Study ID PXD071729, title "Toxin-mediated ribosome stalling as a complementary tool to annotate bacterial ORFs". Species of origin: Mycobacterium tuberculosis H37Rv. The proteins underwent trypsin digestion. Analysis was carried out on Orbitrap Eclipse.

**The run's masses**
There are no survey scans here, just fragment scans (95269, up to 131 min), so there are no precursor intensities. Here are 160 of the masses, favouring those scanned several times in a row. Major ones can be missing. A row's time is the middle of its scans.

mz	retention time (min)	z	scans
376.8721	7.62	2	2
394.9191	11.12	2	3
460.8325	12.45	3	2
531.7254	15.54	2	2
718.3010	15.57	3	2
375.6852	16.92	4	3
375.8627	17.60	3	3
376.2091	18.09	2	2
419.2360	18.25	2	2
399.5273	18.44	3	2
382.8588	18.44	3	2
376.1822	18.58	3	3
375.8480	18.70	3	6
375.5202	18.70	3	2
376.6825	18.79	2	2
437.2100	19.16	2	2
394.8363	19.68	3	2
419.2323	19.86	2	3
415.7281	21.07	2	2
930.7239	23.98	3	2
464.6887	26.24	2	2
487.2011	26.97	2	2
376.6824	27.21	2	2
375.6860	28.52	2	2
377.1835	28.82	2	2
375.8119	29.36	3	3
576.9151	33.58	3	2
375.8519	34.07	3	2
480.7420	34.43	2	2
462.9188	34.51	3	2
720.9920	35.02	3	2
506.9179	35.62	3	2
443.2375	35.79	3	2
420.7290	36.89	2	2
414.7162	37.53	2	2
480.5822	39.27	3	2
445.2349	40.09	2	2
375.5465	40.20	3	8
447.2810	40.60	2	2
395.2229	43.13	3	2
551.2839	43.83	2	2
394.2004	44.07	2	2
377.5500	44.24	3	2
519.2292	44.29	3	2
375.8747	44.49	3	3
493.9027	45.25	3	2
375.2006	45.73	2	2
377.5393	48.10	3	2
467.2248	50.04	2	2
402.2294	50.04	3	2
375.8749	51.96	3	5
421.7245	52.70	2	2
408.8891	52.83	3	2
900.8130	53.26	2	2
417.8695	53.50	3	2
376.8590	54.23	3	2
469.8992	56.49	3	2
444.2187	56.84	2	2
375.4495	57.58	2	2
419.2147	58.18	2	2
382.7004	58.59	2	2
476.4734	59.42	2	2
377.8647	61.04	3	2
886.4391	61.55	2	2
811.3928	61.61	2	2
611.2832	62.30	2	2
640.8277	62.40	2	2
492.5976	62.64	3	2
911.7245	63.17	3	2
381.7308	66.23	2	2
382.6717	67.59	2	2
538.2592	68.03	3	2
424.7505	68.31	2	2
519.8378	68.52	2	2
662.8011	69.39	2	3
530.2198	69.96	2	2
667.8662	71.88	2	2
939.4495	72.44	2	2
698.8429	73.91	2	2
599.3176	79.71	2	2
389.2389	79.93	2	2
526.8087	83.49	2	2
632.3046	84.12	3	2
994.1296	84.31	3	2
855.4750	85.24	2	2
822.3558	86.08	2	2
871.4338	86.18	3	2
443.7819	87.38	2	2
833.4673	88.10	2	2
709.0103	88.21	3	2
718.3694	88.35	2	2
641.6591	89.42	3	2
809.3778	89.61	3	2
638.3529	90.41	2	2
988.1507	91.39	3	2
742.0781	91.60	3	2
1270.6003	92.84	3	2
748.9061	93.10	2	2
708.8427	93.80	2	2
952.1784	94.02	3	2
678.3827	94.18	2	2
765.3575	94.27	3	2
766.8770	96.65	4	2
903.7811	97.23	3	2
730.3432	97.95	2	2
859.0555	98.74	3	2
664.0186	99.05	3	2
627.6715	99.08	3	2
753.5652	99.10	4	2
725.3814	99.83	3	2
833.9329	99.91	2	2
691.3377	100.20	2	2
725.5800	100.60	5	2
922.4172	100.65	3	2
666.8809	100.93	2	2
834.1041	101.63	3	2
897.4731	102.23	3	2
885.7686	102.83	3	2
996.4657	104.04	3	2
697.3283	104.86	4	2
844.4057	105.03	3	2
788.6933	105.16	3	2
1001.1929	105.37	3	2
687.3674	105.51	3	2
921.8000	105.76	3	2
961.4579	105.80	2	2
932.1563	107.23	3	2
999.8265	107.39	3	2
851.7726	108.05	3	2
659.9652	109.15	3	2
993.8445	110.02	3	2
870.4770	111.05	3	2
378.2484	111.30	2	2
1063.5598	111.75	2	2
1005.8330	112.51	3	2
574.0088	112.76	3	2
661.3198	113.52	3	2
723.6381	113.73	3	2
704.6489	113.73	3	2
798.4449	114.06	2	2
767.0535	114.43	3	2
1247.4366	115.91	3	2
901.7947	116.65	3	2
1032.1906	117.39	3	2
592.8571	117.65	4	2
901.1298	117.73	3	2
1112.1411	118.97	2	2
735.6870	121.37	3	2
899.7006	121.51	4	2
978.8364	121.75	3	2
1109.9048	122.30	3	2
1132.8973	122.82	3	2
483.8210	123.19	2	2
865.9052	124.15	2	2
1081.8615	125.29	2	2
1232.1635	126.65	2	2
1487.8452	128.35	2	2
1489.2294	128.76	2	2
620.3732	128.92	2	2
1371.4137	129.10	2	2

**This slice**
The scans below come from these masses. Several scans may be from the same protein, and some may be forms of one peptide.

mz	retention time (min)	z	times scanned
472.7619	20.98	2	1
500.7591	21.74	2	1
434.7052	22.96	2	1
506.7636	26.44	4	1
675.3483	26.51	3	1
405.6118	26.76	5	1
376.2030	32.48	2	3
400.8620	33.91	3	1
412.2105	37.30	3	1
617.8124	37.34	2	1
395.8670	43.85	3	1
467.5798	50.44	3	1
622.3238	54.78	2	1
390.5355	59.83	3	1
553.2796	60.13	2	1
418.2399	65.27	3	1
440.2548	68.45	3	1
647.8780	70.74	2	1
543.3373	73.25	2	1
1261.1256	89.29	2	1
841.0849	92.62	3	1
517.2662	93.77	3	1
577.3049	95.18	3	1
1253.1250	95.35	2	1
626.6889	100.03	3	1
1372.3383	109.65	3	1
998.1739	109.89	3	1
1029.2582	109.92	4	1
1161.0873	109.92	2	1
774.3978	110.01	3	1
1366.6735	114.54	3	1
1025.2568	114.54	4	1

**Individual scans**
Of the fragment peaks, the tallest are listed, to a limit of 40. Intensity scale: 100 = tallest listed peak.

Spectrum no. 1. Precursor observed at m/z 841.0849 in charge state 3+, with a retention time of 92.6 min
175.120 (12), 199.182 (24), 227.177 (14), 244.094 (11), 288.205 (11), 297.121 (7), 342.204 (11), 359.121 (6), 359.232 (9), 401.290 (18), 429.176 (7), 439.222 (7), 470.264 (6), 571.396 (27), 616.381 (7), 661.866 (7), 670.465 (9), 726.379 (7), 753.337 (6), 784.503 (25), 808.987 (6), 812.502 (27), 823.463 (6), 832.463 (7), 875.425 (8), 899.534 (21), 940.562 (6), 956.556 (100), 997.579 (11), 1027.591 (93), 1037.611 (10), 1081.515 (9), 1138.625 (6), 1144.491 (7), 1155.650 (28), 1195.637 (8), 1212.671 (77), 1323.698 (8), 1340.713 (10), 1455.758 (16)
Peak labels: 175.120 y1, 616.381 y6, 812.502 y8, 940.562 y10, 997.579 y11, 1155.650 y13, 244.094 b3, 1138.625 y13-NH3
Top candidate: GADM(+15.99)VFVTAGEGGGTGTGGAPVVASIAR [fairly high, 90%]
Apparently also in the isolation window: LLDQGQAGDNVGLLLR, 2+, precursor 841.47. Ions: 227.177 b2, 288.205 y2, 342.204 b3, 401.290 y3, 470.264 b4, 571.396 y5, 670.465 y6, 726.379 b7, 784.503 y7, 899.534 y8, 956.556 y9, 1027.591 y10, 1212.671 y12, 1455.758 y14

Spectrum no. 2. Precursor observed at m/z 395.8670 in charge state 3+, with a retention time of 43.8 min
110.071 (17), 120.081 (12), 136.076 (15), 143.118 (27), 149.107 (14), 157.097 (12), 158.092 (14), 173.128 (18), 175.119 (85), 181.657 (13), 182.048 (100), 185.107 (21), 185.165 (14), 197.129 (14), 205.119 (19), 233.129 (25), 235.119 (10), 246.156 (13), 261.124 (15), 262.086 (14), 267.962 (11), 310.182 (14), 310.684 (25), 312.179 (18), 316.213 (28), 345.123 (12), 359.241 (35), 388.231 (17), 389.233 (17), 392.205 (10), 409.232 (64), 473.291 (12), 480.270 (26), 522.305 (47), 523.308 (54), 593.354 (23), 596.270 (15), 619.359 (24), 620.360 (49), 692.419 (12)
Peak labels: 175.119 y1, 312.179 y2, 409.232 y3, 205.119 y3(2+), 480.270 y4, 593.354 y5, 692.419 y6, 262.086 b2, 158.092 y1-NH3, 392.205 y3-NH3, 345.123 b3-H2O, 110.071 H immonium
Top candidate: NM(+15.99)TMVLAPHR [fairly high, 95%]

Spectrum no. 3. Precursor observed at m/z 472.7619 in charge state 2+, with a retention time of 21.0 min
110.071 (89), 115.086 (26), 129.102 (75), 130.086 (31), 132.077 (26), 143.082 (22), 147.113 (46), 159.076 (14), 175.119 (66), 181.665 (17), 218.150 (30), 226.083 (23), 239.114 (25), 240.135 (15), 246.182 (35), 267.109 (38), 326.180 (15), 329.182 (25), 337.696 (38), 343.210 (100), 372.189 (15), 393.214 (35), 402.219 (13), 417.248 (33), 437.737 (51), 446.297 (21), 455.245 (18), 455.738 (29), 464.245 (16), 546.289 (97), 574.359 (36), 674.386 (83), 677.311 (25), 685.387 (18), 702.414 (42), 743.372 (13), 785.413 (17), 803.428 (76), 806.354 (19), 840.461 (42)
Peak labels: 147.113 y1, 246.182 y2, 446.297 y4, 574.359 y5, 702.414 y6, 129.102 y1-H2O, 130.086 y1-NH3, 685.387 y6-NH3, 226.083 b2-NH3, 464.245 parent-NH3(2+)
Top candidate: NQQQTVVK [high, 99%]

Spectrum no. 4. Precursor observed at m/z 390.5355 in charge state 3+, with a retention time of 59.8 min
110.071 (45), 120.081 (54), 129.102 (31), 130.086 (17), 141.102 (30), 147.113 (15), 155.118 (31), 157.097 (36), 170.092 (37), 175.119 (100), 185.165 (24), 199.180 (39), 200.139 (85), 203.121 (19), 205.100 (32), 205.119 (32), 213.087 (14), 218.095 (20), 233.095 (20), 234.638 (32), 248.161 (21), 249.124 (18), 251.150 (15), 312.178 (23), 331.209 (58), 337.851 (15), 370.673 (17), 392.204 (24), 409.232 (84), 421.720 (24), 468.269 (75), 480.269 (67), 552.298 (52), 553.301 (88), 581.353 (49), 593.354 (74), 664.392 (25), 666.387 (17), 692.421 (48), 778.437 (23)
Relative to scan 2, the neutral mass is about 15.99 Da lighter. Recurring here: that scan's y1, y2, y3, y3(2+), y4, y5 and y6.
Peak labels: 175.119 y1, 312.178 y2, 409.232 y3, 205.119 y3(2+), 480.269 y4, 593.354 y5, 692.421 y6, 392.204 y3-NH3, 218.095 a2, 110.071 H immonium
Top candidate: NMTMVLAPHR [high, 99%]

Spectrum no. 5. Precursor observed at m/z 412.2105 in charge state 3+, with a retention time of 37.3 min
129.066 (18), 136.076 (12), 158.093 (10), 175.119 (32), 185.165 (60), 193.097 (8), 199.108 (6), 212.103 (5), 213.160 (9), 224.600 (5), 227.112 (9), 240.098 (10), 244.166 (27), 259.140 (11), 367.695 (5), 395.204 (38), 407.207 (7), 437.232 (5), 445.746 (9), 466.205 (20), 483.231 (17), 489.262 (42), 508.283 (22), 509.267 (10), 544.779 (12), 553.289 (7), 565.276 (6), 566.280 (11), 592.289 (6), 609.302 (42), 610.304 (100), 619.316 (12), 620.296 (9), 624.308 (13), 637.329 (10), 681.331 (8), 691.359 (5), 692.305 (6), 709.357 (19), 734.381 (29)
Peak labels: 175.119 y1, 395.204 y3, 508.283 y4, 637.329 y5, 734.381 y6, 367.695 y6(2+), 445.746 y7(2+), 489.262 y8(2+), 553.289 y9(2+), 158.093 y1-NH3, 619.316 y5-H2O, 620.296 y5-NH3, 437.232 y7-NH3(2+), 544.779 y9-NH3(2+), 240.098 b2-H2O, 483.231 b4-H2O, 136.076 Y immonium
Top candidate: EQSRPELGYR [high, 99%]

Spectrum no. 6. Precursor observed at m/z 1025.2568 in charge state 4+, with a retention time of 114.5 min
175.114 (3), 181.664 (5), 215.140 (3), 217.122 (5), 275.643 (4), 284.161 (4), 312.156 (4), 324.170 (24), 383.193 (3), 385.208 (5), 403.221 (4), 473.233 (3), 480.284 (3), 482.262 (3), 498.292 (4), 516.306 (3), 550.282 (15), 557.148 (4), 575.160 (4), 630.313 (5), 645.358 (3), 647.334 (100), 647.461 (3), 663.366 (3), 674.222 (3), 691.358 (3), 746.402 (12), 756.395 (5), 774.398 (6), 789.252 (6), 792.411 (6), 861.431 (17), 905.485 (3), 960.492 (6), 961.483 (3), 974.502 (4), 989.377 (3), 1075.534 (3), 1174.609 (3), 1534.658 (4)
Peak labels: 550.282 y4, 275.643 y4(2+), 647.334 y5, 324.170 y5(2+), 746.402 y6, 861.431 y7, 960.492 y8, 1075.534 y9, 1534.658 y14, 215.140 b2, 403.221 b4, 516.306 b5, 663.366 b6, 792.411 b7, 1174.609 b11, 630.313 y5-NH3, 284.161 b3-H2O, 385.208 b4-H2O, 498.292 b5-H2O, 645.358 b6-H2O, 774.398 b7-H2O, 312.156 int. PVD, 383.193 int. PVDA, 482.262 int. PVDAV
Top candidate: LTSTLFEPVDAVSVPLHTNGATLSIGGDDDDVDVPPFMR [fairly high, 90%]

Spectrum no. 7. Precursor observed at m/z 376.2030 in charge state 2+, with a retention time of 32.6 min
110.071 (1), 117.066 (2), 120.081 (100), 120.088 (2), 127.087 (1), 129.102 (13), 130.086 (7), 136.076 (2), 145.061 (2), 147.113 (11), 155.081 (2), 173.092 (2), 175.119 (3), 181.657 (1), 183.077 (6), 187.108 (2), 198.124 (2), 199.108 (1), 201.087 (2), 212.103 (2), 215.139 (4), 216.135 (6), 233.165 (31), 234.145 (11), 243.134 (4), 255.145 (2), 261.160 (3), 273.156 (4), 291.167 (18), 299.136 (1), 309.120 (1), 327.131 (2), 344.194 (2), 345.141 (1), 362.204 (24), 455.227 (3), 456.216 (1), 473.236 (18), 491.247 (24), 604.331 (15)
Peak labels: 147.113 y1, 234.145 y2, 291.167 y3, 362.204 y4, 491.247 y5, 604.331 y6, 261.160 b2, 129.102 y1-H2O, 130.086 y1-NH3, 216.135 y2-H2O, 273.156 y3-H2O, 344.194 y4-H2O, 173.092 y4-NH3(2+), 473.236 y5-H2O, 233.165 a2, 117.066 int. GS-CO, 145.061 int. GS, 183.077 int. EA-H2O, 201.087 int. EA, 215.139 int. LE-CO, 243.134 int. LE, 345.141 int. EAGS, 120.081 F immonium
Top candidate: FLEAGSK [high, 99%]

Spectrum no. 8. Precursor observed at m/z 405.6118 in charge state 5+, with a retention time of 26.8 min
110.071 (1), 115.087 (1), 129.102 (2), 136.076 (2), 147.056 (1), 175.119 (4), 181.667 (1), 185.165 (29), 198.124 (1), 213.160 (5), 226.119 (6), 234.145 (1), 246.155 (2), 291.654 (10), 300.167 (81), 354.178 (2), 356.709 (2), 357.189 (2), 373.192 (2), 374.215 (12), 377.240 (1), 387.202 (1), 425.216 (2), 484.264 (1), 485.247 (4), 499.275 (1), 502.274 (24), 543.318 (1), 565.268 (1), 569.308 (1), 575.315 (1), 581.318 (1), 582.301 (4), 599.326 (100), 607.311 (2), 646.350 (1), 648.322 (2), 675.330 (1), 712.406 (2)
Peak labels: 234.145 y2, 675.330 y7, 499.275 y10(2+), 648.322 b6, 373.192 b7(2+), 129.102 y1-H2O, 110.071 H immonium
Top candidate: ARHPGEPAGGPPPKPTAGDSK [fairly high, 90%]
Apparently also in the isolation window: VLPQQAR, 2+, precursor 406.24. Ions: 175.119 y1, 213.160 b2, 246.155 y2, 374.215 y3, 502.274 y4, 599.326 y5, 712.406 y6

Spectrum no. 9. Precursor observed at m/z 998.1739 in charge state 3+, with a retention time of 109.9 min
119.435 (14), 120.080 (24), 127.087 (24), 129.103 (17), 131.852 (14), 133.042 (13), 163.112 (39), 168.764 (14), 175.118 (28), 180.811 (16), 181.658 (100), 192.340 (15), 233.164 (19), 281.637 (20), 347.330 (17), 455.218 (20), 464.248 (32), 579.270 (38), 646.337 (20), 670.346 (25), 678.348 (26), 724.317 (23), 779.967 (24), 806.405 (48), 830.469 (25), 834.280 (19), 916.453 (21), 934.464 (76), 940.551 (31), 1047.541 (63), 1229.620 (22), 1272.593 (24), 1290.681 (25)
Peak labels: no assignments
Top candidate: unassigned

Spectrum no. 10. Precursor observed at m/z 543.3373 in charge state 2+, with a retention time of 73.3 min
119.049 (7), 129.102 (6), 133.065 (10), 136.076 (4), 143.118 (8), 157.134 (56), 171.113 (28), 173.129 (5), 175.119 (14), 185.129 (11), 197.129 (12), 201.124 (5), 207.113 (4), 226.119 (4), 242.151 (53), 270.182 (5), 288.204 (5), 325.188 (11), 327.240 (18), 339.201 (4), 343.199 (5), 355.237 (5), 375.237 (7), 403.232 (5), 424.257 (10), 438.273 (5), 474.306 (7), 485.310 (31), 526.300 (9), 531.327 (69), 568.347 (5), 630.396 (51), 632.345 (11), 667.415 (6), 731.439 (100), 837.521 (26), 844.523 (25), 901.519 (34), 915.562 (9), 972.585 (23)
Peak labels: 175.119 y1, 375.237 y3, 474.306 y4, 531.327 y5, 630.396 y6, 731.439 y7, 844.523 y8, 915.562 y9, 972.585 y10, 171.113 b2, 242.151 b3, 355.237 b4, 438.273 b5-H2O, 143.118 a2, 327.240 a4, 157.134 int. AL-CO, 173.129 int. TV-CO, 185.129 int. AL, 201.124 int. TV, 343.199 int. GALT
Top candidate: LGALTVGVVTR [high, 99%]

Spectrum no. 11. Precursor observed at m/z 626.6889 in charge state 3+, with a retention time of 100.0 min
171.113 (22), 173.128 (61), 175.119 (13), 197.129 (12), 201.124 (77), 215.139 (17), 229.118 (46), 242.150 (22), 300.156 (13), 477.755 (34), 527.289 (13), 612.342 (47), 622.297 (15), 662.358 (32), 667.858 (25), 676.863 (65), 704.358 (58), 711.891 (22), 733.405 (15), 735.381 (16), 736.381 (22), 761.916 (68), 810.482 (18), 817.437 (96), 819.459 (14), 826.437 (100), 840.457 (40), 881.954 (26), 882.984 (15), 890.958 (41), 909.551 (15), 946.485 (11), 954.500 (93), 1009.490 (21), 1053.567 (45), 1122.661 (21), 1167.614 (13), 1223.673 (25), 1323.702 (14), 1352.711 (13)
Relative to scan 10, this peptide measures about 792.38 Da heavier. Recurring here: that scan's b2 and b3. Moved by the same mass: scan 10's y3 to 1167.614 (y10 here), y5 to 1323.702 (y12 here).
Peak labels: 1167.614 y10, 1323.702 y12, 662.358 y12(2+), 711.891 y13(2+), 882.984 y17(2+), 171.113 b2, 242.150 b3
Top candidate: LGALTVGVVTRPFSFEGK [fairly high, 90%]
Apparently also in the isolation window: VEEGIEGLVHISELAER, 3+, precursor 627.33. Ions: 175.119 y1, 229.118 b2, 704.358 y6, 817.437 y7, 954.500 y8, 1053.567 y9, 1223.673 y11, 1352.711 y12

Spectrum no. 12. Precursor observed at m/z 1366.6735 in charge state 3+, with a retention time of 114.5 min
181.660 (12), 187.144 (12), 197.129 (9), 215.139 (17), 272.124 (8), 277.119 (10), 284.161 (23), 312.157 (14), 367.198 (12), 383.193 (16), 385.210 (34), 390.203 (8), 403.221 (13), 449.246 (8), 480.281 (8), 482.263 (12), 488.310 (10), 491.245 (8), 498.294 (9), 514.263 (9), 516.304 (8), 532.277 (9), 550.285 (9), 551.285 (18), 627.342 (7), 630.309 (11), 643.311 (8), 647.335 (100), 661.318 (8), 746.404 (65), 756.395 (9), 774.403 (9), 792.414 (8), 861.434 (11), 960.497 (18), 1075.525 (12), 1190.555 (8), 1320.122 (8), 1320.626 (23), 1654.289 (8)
Same neutral mass as scan 6, at another charge and at about the same time. Recurring here: that scan's b5, b7, y4, y5, y6, y7, y8 and y9.
Peak labels: 550.285 y4, 647.335 y5, 746.404 y6, 861.434 y7, 960.497 y8, 1075.525 y9, 1190.555 y10, 1320.122 y25(2+), 215.139 b2, 403.221 b4, 516.304 b5, 792.414 b7, 630.309 y5-NH3, 197.129 b2-H2O, 284.161 b3-H2O, 385.210 b4-H2O, 498.294 b5-H2O, 774.403 b7-H2O, 187.144 a2, 488.310 a5, 277.119 int. FE, 312.157 int. PVD, 383.193 int. PVDA, 390.203 int. LFE, 482.263 int. PVDAV, 1320.626 y25(2+) M+1
Top candidate: LTSTLFEPVDAVSVPLHTNGATLSIGGDDDDVDVPPFMR [fairly high, 90%]

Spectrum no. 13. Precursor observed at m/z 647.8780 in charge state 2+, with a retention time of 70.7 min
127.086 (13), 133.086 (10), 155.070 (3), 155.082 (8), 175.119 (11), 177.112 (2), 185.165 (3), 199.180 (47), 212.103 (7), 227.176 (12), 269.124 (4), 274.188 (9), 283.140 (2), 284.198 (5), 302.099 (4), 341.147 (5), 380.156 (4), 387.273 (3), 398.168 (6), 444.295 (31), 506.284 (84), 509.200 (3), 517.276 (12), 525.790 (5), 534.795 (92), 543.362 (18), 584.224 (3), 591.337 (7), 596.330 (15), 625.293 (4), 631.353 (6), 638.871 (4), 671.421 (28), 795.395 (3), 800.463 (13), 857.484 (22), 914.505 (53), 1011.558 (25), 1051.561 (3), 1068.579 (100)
Peak labels: 175.119 y1, 274.188 y2, 387.273 y3, 444.295 y4, 543.362 y5, 671.421 y6, 800.463 y7, 857.484 y8, 914.505 y9, 1011.558 y10, 506.284 y10(2+), 1068.579 y11, 534.795 y11(2+), 591.337 y12(2+), 227.176 b2, 284.198 b3, 1051.561 y11-NH3, 525.790 y11-H2O(2+), 199.180 a2, 638.871 parent-H2O(2+), 127.086 int. GP-CO, 155.082 int. GP, 212.103 int. GPG, 269.124 int. GPGG, 341.147 int. PGGE
Top candidate: LIGPGGEQVGIVR [high, 99%]

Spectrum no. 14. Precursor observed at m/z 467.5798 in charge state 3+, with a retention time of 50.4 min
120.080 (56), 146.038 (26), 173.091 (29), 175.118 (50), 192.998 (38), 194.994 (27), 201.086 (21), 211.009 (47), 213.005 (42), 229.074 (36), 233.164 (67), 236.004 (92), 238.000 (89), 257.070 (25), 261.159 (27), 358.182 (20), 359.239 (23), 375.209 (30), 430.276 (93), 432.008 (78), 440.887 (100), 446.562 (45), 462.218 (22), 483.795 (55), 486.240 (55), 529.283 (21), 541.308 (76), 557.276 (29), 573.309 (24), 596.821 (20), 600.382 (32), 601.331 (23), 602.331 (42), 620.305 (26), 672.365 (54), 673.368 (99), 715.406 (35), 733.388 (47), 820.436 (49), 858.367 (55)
Peak labels: 175.118 y1, 359.239 y3, 430.276 y4, 600.382 y6, 715.406 y7, 358.182 b3, 486.240 b4, 557.276 b5, 858.367 b8, 529.283 a5
Top candidate: RSNQAEN(+0.98)GIAALR [high, 99%]

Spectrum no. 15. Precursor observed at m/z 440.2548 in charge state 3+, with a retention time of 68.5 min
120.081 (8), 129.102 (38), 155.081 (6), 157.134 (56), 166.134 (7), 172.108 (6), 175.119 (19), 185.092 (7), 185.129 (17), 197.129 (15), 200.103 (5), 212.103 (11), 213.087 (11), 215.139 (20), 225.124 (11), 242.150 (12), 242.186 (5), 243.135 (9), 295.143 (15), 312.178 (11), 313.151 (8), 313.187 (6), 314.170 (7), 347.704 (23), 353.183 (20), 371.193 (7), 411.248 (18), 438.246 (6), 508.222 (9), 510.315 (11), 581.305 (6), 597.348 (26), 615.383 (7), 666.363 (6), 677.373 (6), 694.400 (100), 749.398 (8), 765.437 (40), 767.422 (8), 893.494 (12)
Peak labels: 694.400 y5, 347.704 y5(2+), 765.437 y6, 242.150 b3, 313.187 b4, 129.102 y1-H2O, 242.186 y2-H2O, 677.373 y5-NH3, 120.081 F immonium
Top candidate: GAIAVAAAWTFLK [medium, 75%]

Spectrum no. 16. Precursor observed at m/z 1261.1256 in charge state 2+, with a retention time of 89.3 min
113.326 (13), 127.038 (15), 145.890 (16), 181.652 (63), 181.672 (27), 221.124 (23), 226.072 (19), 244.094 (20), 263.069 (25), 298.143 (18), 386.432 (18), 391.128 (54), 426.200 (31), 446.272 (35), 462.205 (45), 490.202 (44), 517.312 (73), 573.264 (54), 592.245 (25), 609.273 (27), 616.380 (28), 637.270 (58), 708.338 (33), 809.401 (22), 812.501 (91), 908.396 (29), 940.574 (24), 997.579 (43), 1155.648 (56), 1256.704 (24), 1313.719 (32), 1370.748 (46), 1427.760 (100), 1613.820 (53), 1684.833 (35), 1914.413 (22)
The same neutral mass as scan 1, in a different charge state, but 3 min earlier. Shared peaks include that scan's b3, y6, y8, y10, y11 and y13.
Peak labels: 446.272 y4, 517.312 y5, 616.380 y6, 812.501 y8, 940.574 y10, 997.579 y11, 1155.648 y13, 1256.704 y14, 1313.719 y15, 1370.748 y16, 1427.760 y17, 1613.820 y19, 244.094 b3, 391.128 b4, 490.202 b5, 637.270 b6, 426.200 b5-CH4SO, 573.264 b6-CH4SO, 462.205 a5, 609.273 a6, 263.069 int. DM(+15.99)
Top candidate: GADM(+15.99)VFVTAGEGGGTGTGGAPVVASIAR [high, 99%]

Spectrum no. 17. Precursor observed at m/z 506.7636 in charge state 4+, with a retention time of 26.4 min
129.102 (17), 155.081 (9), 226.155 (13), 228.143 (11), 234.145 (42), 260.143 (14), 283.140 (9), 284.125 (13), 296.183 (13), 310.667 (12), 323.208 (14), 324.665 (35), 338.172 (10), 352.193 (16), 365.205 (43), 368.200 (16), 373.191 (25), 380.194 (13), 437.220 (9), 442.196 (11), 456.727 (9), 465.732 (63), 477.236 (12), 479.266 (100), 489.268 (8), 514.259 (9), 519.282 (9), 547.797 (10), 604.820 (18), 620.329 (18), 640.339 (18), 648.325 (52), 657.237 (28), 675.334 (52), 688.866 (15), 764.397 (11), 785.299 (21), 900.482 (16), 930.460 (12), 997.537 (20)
The same neutral mass as scan 8, in a different charge state and at about the same time. Shared peaks include scan 8's b6, b7(2+), y2 and y7.
Peak labels: 234.145 y2, 477.236 y5, 675.334 y7, 338.172 y7(2+), 900.482 y9, 997.537 y10, 547.797 y11(2+), 604.820 y13(2+), 640.339 y14(2+), 688.866 y15(2+), 228.143 b2, 365.205 b3, 519.282 b5, 260.143 b5(2+), 648.325 b6, 324.665 b6(2+), 373.191 b7(2+), 437.220 b9(2+), 930.460 b10, 465.732 b10(2+), 514.259 b11(2+), 129.102 y1-H2O, 456.727 b10-H2O(2+), 620.329 a6, 155.081 int. PG, 226.155 int. PK, 283.140 int. PAGG, 284.125 int. PGE, 323.208 int. PPK, 380.194 int. PAGGP, 442.196 int. PTAGD
Top candidate: ARHPGEPAGGPPPKPTAGDSK [high, 99%]

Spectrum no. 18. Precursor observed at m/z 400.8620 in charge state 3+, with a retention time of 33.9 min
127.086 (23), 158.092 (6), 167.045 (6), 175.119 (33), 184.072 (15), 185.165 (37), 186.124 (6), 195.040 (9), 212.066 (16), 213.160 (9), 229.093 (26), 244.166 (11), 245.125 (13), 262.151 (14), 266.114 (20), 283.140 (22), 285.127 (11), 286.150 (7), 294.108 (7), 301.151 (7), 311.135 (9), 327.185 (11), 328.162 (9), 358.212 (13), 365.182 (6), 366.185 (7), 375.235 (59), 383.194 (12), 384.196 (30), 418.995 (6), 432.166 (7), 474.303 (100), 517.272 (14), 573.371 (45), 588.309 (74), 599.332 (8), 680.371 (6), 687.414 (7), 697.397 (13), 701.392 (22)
Peak labels: 175.119 y1, 432.166 b3, 158.092 y1-NH3, 366.185 y3-NH3
Top candidate: RC(+57.02)DLLC(+57.02)HAR [fairly high, 85%]
Apparently also in the isolation window: NNVVLSR, 2+, precursor 401.23. Ions: 229.093 b2, 262.151 y2, 328.162 b3, 375.235 y3, 474.303 y4, 573.371 y5, 687.414 y6

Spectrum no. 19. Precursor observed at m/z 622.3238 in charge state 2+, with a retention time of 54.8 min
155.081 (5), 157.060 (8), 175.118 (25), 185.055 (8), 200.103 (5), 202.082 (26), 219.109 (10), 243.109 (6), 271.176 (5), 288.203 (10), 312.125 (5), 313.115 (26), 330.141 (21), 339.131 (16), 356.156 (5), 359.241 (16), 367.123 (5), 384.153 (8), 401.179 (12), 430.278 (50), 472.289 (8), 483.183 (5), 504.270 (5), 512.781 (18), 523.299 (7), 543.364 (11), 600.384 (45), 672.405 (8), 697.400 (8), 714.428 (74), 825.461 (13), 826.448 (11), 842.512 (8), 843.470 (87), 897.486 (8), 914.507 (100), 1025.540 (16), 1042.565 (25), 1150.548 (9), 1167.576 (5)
Relative to scan 14, the neutral mass is about 157.08 Da lighter. Recurring here: scan 14's y1, y3, y4 and y6.
Peak labels: 175.118 y1, 288.203 y2, 359.241 y3, 430.278 y4, 543.364 y5, 600.384 y6, 714.428 y7, 843.470 y8, 914.507 y9, 1042.565 y10, 202.082 b2, 330.141 b3, 401.179 b4, 271.176 y2-NH3, 697.400 y7-NH3, 825.461 y8-H2O, 826.448 y8-NH3, 897.486 y9-NH3, 1025.540 y10-NH3, 512.781 y10-H2O(2+), 185.055 b2-NH3, 313.115 b3-NH3, 384.153 b4-NH3, 200.103 int. QA, 243.109 int. NQ
Top candidate: SNQAENGIAALR [high, 99%]

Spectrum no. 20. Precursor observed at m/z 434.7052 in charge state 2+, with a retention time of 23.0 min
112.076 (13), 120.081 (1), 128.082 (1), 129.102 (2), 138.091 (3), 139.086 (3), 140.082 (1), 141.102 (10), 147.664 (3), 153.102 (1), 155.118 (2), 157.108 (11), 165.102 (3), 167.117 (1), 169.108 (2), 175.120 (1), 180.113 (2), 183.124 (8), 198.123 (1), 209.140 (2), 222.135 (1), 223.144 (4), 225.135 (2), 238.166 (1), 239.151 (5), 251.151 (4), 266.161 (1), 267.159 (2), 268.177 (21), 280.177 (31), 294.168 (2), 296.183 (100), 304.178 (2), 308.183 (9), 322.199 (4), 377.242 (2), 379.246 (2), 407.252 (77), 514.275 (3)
Peak labels: no assignments
Top candidate: no peptide assigned

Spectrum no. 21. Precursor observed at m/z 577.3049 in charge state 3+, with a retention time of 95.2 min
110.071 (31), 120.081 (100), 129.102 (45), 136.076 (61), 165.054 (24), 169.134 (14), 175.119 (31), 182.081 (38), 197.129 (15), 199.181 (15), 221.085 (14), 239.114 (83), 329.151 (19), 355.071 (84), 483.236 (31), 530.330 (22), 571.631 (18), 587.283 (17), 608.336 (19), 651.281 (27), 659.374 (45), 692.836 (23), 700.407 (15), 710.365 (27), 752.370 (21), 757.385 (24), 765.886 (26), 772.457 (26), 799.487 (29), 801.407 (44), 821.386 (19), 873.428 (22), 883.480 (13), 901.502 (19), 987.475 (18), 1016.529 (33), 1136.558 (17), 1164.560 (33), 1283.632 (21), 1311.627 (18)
Peak labels: 175.119 y1, 530.330 y4, 659.374 y5, 772.457 y6, 901.502 y7, 1016.529 y8, 608.336 y10(2+), 765.886 y13(2+), 801.407 y14(2+), 571.631 parent-NH3(3+)
Top candidate: KAAEDAKDEIEELLR [high, 99%]

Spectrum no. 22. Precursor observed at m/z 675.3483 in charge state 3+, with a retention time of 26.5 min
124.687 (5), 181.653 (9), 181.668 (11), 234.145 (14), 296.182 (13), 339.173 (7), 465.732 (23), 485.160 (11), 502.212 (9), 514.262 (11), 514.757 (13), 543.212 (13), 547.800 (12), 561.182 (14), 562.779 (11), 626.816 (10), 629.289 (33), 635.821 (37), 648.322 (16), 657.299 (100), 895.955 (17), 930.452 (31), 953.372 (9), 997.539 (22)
The same neutral mass as scan 17, at another charge and at about the same time. Recurring here: that scan's b6, b10, b10(2+), b11(2+), y2, y10 and y11(2+).
Peak labels: 234.145 y2, 997.539 y10, 547.800 y11(2+), 648.322 b6, 930.452 b10, 465.732 b10(2+), 514.262 b11(2+), 562.779 b12(2+), 895.955 b19(2+)
Top candidate: ARHPGEPAGGPPPKPTAGDSK [fairly high, 90%]

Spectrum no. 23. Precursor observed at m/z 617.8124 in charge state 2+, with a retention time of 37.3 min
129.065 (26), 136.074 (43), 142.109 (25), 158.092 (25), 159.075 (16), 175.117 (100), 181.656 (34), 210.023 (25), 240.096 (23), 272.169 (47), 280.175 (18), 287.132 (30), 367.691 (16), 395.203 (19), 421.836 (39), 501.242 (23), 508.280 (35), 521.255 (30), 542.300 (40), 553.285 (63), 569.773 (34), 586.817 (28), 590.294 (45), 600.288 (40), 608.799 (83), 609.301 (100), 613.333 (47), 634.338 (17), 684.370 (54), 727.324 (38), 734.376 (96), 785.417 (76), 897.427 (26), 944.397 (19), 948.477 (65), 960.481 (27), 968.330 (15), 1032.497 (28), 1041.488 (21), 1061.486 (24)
The same neutral mass as scan 5, at another charge and at about the same time. Shared peaks include scan 5's y1, y3, y4, y6, y6(2+) and y9(2+).
Peak labels: 175.117 y1, 395.203 y3, 508.280 y4, 734.376 y6, 367.691 y6(2+), 553.285 y9(2+), 501.242 b4, 727.324 b6, 897.427 b8, 158.092 y1-NH3, 960.481 y8-NH3, 240.096 b2-H2O, 608.799 parent-H2O(2+), 609.301 parent-NH3(2+), 136.074 Y immonium
Top candidate: EQSRPELGYR [high, 99%]

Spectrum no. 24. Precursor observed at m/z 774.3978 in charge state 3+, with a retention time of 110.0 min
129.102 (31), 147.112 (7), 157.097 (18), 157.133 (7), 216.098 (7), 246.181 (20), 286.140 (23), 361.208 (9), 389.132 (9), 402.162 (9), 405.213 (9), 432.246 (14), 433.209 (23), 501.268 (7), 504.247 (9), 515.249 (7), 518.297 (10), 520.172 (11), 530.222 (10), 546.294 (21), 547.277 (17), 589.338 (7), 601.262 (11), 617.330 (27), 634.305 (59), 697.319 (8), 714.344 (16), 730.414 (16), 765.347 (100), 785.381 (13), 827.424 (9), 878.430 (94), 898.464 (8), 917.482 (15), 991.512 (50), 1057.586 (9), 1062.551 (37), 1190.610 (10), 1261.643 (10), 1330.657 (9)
Peak labels: 147.112 y1, 246.181 y2, 361.208 y3, 432.246 y4, 547.277 y5, 634.305 y6, 765.347 y7, 878.430 y8, 991.512 y9, 1062.551 y10, 1190.610 y11, 1261.643 y12, 157.097 b2, 286.140 b3, 433.209 b4, 546.294 b5, 617.330 b6, 730.414 b7, 1330.657 b13, 827.424 b8-NH3, 129.102 a2, 405.213 a4, 518.297 a5, 589.338 a6, 216.098 int. NT, 389.132 int. SDAD, 402.162 int. NTDA
Top candidate: GVEFIAINTDAQALLMSDADVK [high, 99%]

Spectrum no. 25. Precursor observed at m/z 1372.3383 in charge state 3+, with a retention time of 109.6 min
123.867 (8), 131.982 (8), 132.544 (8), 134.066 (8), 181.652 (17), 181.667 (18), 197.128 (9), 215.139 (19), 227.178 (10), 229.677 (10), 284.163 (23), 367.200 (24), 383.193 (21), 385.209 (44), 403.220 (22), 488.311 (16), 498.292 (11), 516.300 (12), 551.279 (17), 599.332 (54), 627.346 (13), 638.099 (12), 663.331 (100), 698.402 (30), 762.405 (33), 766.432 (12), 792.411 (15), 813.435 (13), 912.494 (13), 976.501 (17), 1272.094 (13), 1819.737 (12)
Peak labels: 663.331 y5, 762.405 y6, 976.501 y8, 215.139 b2, 403.220 b4, 516.300 b5, 792.411 b7, 599.332 y5-CH4SO, 698.402 y6-CH4SO, 912.494 y8-CH4SO, 197.128 b2-H2O, 284.163 b3-H2O, 385.209 b4-H2O, 498.292 b5-H2O, 488.311 a5, 383.193 int. PVDA
Top candidate: LTSTLFEPVDAVSVPLHTNGATLSIGGDDDDVDVPPFM(+15.99)R as its M+1 isotope [low, 55%]

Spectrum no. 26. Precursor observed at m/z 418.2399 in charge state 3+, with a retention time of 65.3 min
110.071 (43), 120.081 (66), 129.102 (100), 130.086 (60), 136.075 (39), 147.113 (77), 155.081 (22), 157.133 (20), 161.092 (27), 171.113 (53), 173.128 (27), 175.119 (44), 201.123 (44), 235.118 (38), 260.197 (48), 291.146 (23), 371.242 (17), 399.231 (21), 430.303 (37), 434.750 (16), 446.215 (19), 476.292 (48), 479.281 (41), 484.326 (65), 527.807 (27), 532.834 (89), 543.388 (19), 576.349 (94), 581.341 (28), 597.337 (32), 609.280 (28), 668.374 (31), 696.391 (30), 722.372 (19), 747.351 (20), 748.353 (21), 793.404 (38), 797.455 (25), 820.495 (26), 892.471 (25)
Peak labels: 147.113 y1, 260.197 y2, 430.303 y4, 543.388 y5, 820.495 y7, 479.281 y8(2+), 527.807 y9(2+), 129.102 y1-H2O, 130.086 y1-NH3, 171.113 a2, 446.215 int. PPHN, 609.280 int. PPHNY, 110.071 H immonium, 136.075 Y immonium
Top candidate: TPPHNYLAVIK [high, 99%]

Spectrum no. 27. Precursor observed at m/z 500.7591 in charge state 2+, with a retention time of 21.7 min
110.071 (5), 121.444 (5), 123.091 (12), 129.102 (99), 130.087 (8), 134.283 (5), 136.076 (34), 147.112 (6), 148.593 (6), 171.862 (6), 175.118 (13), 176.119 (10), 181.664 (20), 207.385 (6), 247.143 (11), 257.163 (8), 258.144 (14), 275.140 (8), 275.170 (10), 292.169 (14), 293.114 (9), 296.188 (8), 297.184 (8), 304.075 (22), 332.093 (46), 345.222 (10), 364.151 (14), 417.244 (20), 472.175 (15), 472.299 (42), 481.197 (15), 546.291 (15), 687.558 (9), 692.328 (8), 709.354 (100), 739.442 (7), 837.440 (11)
Peak labels: 147.112 y1, 275.170 y2, 417.244 y4, 546.291 y5, 709.354 y6, 837.440 y7, 292.169 b2, 129.102 y1-H2O, 130.087 y1-NH3, 258.144 y2-NH3, 692.328 y6-NH3, 275.140 b2-NH3, 364.151 int. YEA, 136.076 Y immonium
Top candidate: YKYEAAQK [high, 99%]

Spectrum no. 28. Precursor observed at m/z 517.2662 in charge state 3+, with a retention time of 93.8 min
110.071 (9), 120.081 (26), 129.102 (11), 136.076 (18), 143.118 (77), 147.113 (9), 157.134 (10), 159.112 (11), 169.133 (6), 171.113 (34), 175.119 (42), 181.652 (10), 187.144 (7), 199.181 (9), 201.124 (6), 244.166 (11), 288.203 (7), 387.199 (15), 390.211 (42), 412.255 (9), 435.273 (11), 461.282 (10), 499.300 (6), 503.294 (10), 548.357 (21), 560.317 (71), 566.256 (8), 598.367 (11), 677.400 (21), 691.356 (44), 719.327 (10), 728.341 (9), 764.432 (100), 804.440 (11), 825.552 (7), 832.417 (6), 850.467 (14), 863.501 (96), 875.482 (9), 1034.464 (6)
Peak labels: 175.119 y1, 390.211 y4, 503.294 y5, 560.317 y6, 691.356 y7, 804.440 y8, 875.482 y9, 171.113 b2, 728.341 b9-H2O, 143.118 a2
Top candidate: GIMSGAGTALMGIGSAR [high, 99%]
Apparently also in the isolation window: AVVSELFLR, 2+, precursor 517.31. Ions: 288.203 y2, 435.273 y3, 548.357 y4, 677.400 y5, 764.432 y6, 863.501 y7

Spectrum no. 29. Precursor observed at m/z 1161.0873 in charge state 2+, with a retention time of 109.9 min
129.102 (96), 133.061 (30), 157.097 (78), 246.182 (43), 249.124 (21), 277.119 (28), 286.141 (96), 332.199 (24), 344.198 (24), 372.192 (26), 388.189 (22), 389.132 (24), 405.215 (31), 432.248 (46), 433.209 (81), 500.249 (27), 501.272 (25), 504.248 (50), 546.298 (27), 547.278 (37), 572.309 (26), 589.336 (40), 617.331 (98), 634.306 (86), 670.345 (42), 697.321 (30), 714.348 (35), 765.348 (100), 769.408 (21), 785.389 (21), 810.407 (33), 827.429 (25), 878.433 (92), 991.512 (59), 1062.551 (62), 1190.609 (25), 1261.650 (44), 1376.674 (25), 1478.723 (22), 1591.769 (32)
The same neutral mass as scan 24, in a different charge state and at about the same time. The peaks in common include that scan's y5, y6, y7, y8, y9, y10, y11 and y12.
Peak labels: 246.182 y2, 432.248 y4, 547.278 y5, 634.306 y6, 765.348 y7, 878.433 y8, 991.512 y9, 1062.551 y10, 1190.609 y11, 1261.650 y12, 1376.674 y13, 1591.769 y15, 157.097 b2, 286.141 b3, 433.209 b4, 546.298 b5, 617.331 b6, 827.429 b8-NH3, 129.102 a2, 405.215 a4, 589.336 a6, 249.124 int. EF-CO, 277.119 int. EF, 332.199 int. FIA, 389.132 int. SDAD
Top candidate: GVEFIAINTDAQALLMSDADVK [high, 99%]

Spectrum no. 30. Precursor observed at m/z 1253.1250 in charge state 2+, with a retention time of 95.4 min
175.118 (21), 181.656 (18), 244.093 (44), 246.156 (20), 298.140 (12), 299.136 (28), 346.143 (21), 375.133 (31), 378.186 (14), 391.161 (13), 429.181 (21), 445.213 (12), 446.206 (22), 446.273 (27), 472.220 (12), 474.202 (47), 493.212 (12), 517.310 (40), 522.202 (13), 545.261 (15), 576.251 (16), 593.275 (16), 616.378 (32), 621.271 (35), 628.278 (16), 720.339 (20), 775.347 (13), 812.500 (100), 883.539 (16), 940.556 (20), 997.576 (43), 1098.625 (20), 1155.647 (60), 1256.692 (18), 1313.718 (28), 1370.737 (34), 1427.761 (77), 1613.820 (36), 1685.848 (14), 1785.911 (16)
Compared with scan 1, the neutral mass is about 16.00 Da lighter. Recurring here: scan 1's b3, y1, y6, y8, y10, y11 and y13.
Peak labels: 175.118 y1, 246.156 y2, 446.273 y4, 517.310 y5, 616.378 y6, 812.500 y8, 883.539 y9, 940.556 y10, 997.576 y11, 1098.625 y12, 1155.647 y13, 1256.692 y14, 1313.718 y15, 1370.737 y16, 1427.761 y17, 1613.820 y19, 1785.911 y21, 244.093 b3, 375.133 b4, 474.202 b5, 621.271 b6, 720.339 b7, 446.206 a5, 593.275 a6, 346.143 int. DMV, 378.186 int. MVF, 493.212 int. DMVF
Top candidate: GADMVFVTAGEGGGTGTGGAPVVASIAR [high, 99%]

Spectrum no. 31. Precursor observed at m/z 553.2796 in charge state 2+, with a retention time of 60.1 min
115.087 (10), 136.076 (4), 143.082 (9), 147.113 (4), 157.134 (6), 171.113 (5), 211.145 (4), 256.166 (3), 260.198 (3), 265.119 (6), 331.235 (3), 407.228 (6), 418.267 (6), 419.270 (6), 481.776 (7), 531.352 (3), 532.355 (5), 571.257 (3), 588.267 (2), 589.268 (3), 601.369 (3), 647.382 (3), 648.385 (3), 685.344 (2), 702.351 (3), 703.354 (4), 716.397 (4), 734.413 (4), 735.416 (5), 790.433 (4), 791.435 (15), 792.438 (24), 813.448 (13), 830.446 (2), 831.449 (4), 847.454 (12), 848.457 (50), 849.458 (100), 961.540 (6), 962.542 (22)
Peak labels: 601.369 y5, 716.397 y6, 813.448 y7, 407.228 y7(2+), 265.119 a2, 136.076 Y immonium
Top candidate: YEPDDVVIR [fairly high, 90%]
Apparently also in the isolation window: AALGGSDISAIK, 2+, precursor 551.81. Ions: 143.082 b2, 147.113 y1, 256.166 b3, 260.198 y2, 331.235 y3, 418.267 y4, 531.352 y5, 790.433 y8, 847.454 y9

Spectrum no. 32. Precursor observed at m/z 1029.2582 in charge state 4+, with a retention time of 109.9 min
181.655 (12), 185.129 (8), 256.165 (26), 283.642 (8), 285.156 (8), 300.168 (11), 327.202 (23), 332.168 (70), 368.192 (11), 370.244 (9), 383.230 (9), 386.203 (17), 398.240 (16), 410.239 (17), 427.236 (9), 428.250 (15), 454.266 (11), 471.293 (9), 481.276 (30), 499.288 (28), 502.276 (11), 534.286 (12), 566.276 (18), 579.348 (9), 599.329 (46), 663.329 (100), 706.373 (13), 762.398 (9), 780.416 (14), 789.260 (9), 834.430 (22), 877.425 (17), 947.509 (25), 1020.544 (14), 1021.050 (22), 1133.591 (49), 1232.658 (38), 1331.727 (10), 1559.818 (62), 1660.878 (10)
Against scan 12, this peptide measures about 16.01 Da heavier. Shifted by that mass: scan 12's y4 to 566.276, y5 to 663.329, y6 to 762.398, y7 to 877.425.
Peak labels: 566.276 y4, 283.642 y4(2+), 663.329 y5, 332.168 y5(2+), 762.398 y6, 877.425 y7, 502.276 y4-CH4SO, 599.329 y5-CH4SO, 300.168 y5-CH4SO(2+), 383.230 int. VSVP
Top candidate: LTSTLFEPVDAVSVPLHTNGATLSIGGDDDDVDVPPFM(+15.99)R [low, 60%]
Apparently also in the isolation window: ALAAATPMVVWLQTASTQAK, 2+, precursor 1029.56. Ions: 185.129 b2, 256.165 b3, 327.202 b4, 398.240 b5, 499.288 b6, 534.286 y5, 706.373 y7, 834.430 y8, 1133.591 y10, 1232.658 y11, 1331.727 y12, 1559.818 y14, 1660.878 y15

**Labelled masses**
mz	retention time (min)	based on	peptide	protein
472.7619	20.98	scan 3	NQQQTVVK	infC
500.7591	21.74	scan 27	YKYEAAQK	infC
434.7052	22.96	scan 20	unknown	-
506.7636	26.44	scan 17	ARHPGEPAGGPPPKPTAGDSK	infC
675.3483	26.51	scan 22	ARHPGEPAGGPPPKPTAGDSK	infC
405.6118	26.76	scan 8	ARHPGEPAGGPPPKPTAGDSK	infC
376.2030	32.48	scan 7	FLEAGSK	infC
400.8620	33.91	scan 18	RC(+57.02)DLLC(+57.02)HAR	Thioesterase domain-containing protein (O06178)
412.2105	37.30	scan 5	EQSRPELGYR	infC
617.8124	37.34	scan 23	EQSRPELGYR	infC
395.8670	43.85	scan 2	NM(+15.99)TMVLAPHR	infC
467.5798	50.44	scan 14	RSNQAEN(+0.98)GIAALR	ftsZ
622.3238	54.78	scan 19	SNQAENGIAALR	ftsZ
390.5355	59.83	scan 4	NMTMVLAPHR	infC
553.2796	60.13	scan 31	YEPDDVVIR	Thioesterase domain-containing protein (O06178)
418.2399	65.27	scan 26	TPPHNYLAVIK	ftsZ
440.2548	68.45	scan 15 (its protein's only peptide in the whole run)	GAIAVAAAWTFLK (uncertain)	Probable conserved integral membrane protein (P71749), if the peptide is right (rests on one peptide)
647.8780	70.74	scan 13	LIGPGGEQVGIVR	infC
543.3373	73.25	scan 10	LGALTVGVVTR	ftsZ
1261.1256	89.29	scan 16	GADM(+15.99)VFVTAGEGGGTGTGGAPVVASIAR	ftsZ
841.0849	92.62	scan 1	GADM(+15.99)VFVTAGEGGGTGTGGAPVVASIAR	ftsZ
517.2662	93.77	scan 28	GIMSGAGTALMGIGSAR	ftsZ
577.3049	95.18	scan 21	KAAEDAKDEIEELLR	ftsZ
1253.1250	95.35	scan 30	GADMVFVTAGEGGGTGTGGAPVVASIAR	ftsZ
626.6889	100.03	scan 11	LGALTVGVVTRPFSFEGK	ftsZ
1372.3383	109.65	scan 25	LTSTLFEPVDAVSVPLHTNGATLSIGGDDDDVDVPPFM(+15.99)R as its M+1 isotope (uncertain)	ftsZ, if the peptide is right
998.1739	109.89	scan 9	unknown	-
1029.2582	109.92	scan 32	LTSTLFEPVDAVSVPLHTNGATLSIGGDDDDVDVPPFM(+15.99)R (uncertain)	ftsZ, if the peptide is right
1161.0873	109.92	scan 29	GVEFIAINTDAQALLMSDADVK	ftsZ
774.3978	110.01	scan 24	GVEFIAINTDAQALLMSDADVK	ftsZ
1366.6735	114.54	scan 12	LTSTLFEPVDAVSVPLHTNGATLSIGGDDDDVDVPPFMR	ftsZ
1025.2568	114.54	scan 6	LTSTLFEPVDAVSVPLHTNGATLSIGGDDDDVDVPPFMR	ftsZ

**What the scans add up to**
- Scans 1, 6, 10, 11, 12, 14, 16, 19, 21, 24, 26, 28, 29 and 30: 10 peptides of Cell division protein FtsZ (ftsZ, P9WN95). These scans cover residues 2-12, 34-55, 77-119, 121-138, 140-152, 213-229 and 340-378 of its 379 residues. Scans 25 and 32 may belong here too.
- Scans 2, 3, 4, 5, 7, 8, 13, 17, 22, 23 and 27: 7 peptides of Translation initiation factor IF-3 (infC, P9WKJ9). These scans cover residues 18-30, 65-72, 79-86, 109-115, 126-135, 160-169 and 177-197 of its 201 residues.
- Scans 18 and 31: 2 peptides of Thioesterase domain-containing protein (Rv1532c, O06178). These scans cover residues 37-45 and 103-111 of its 144 residues.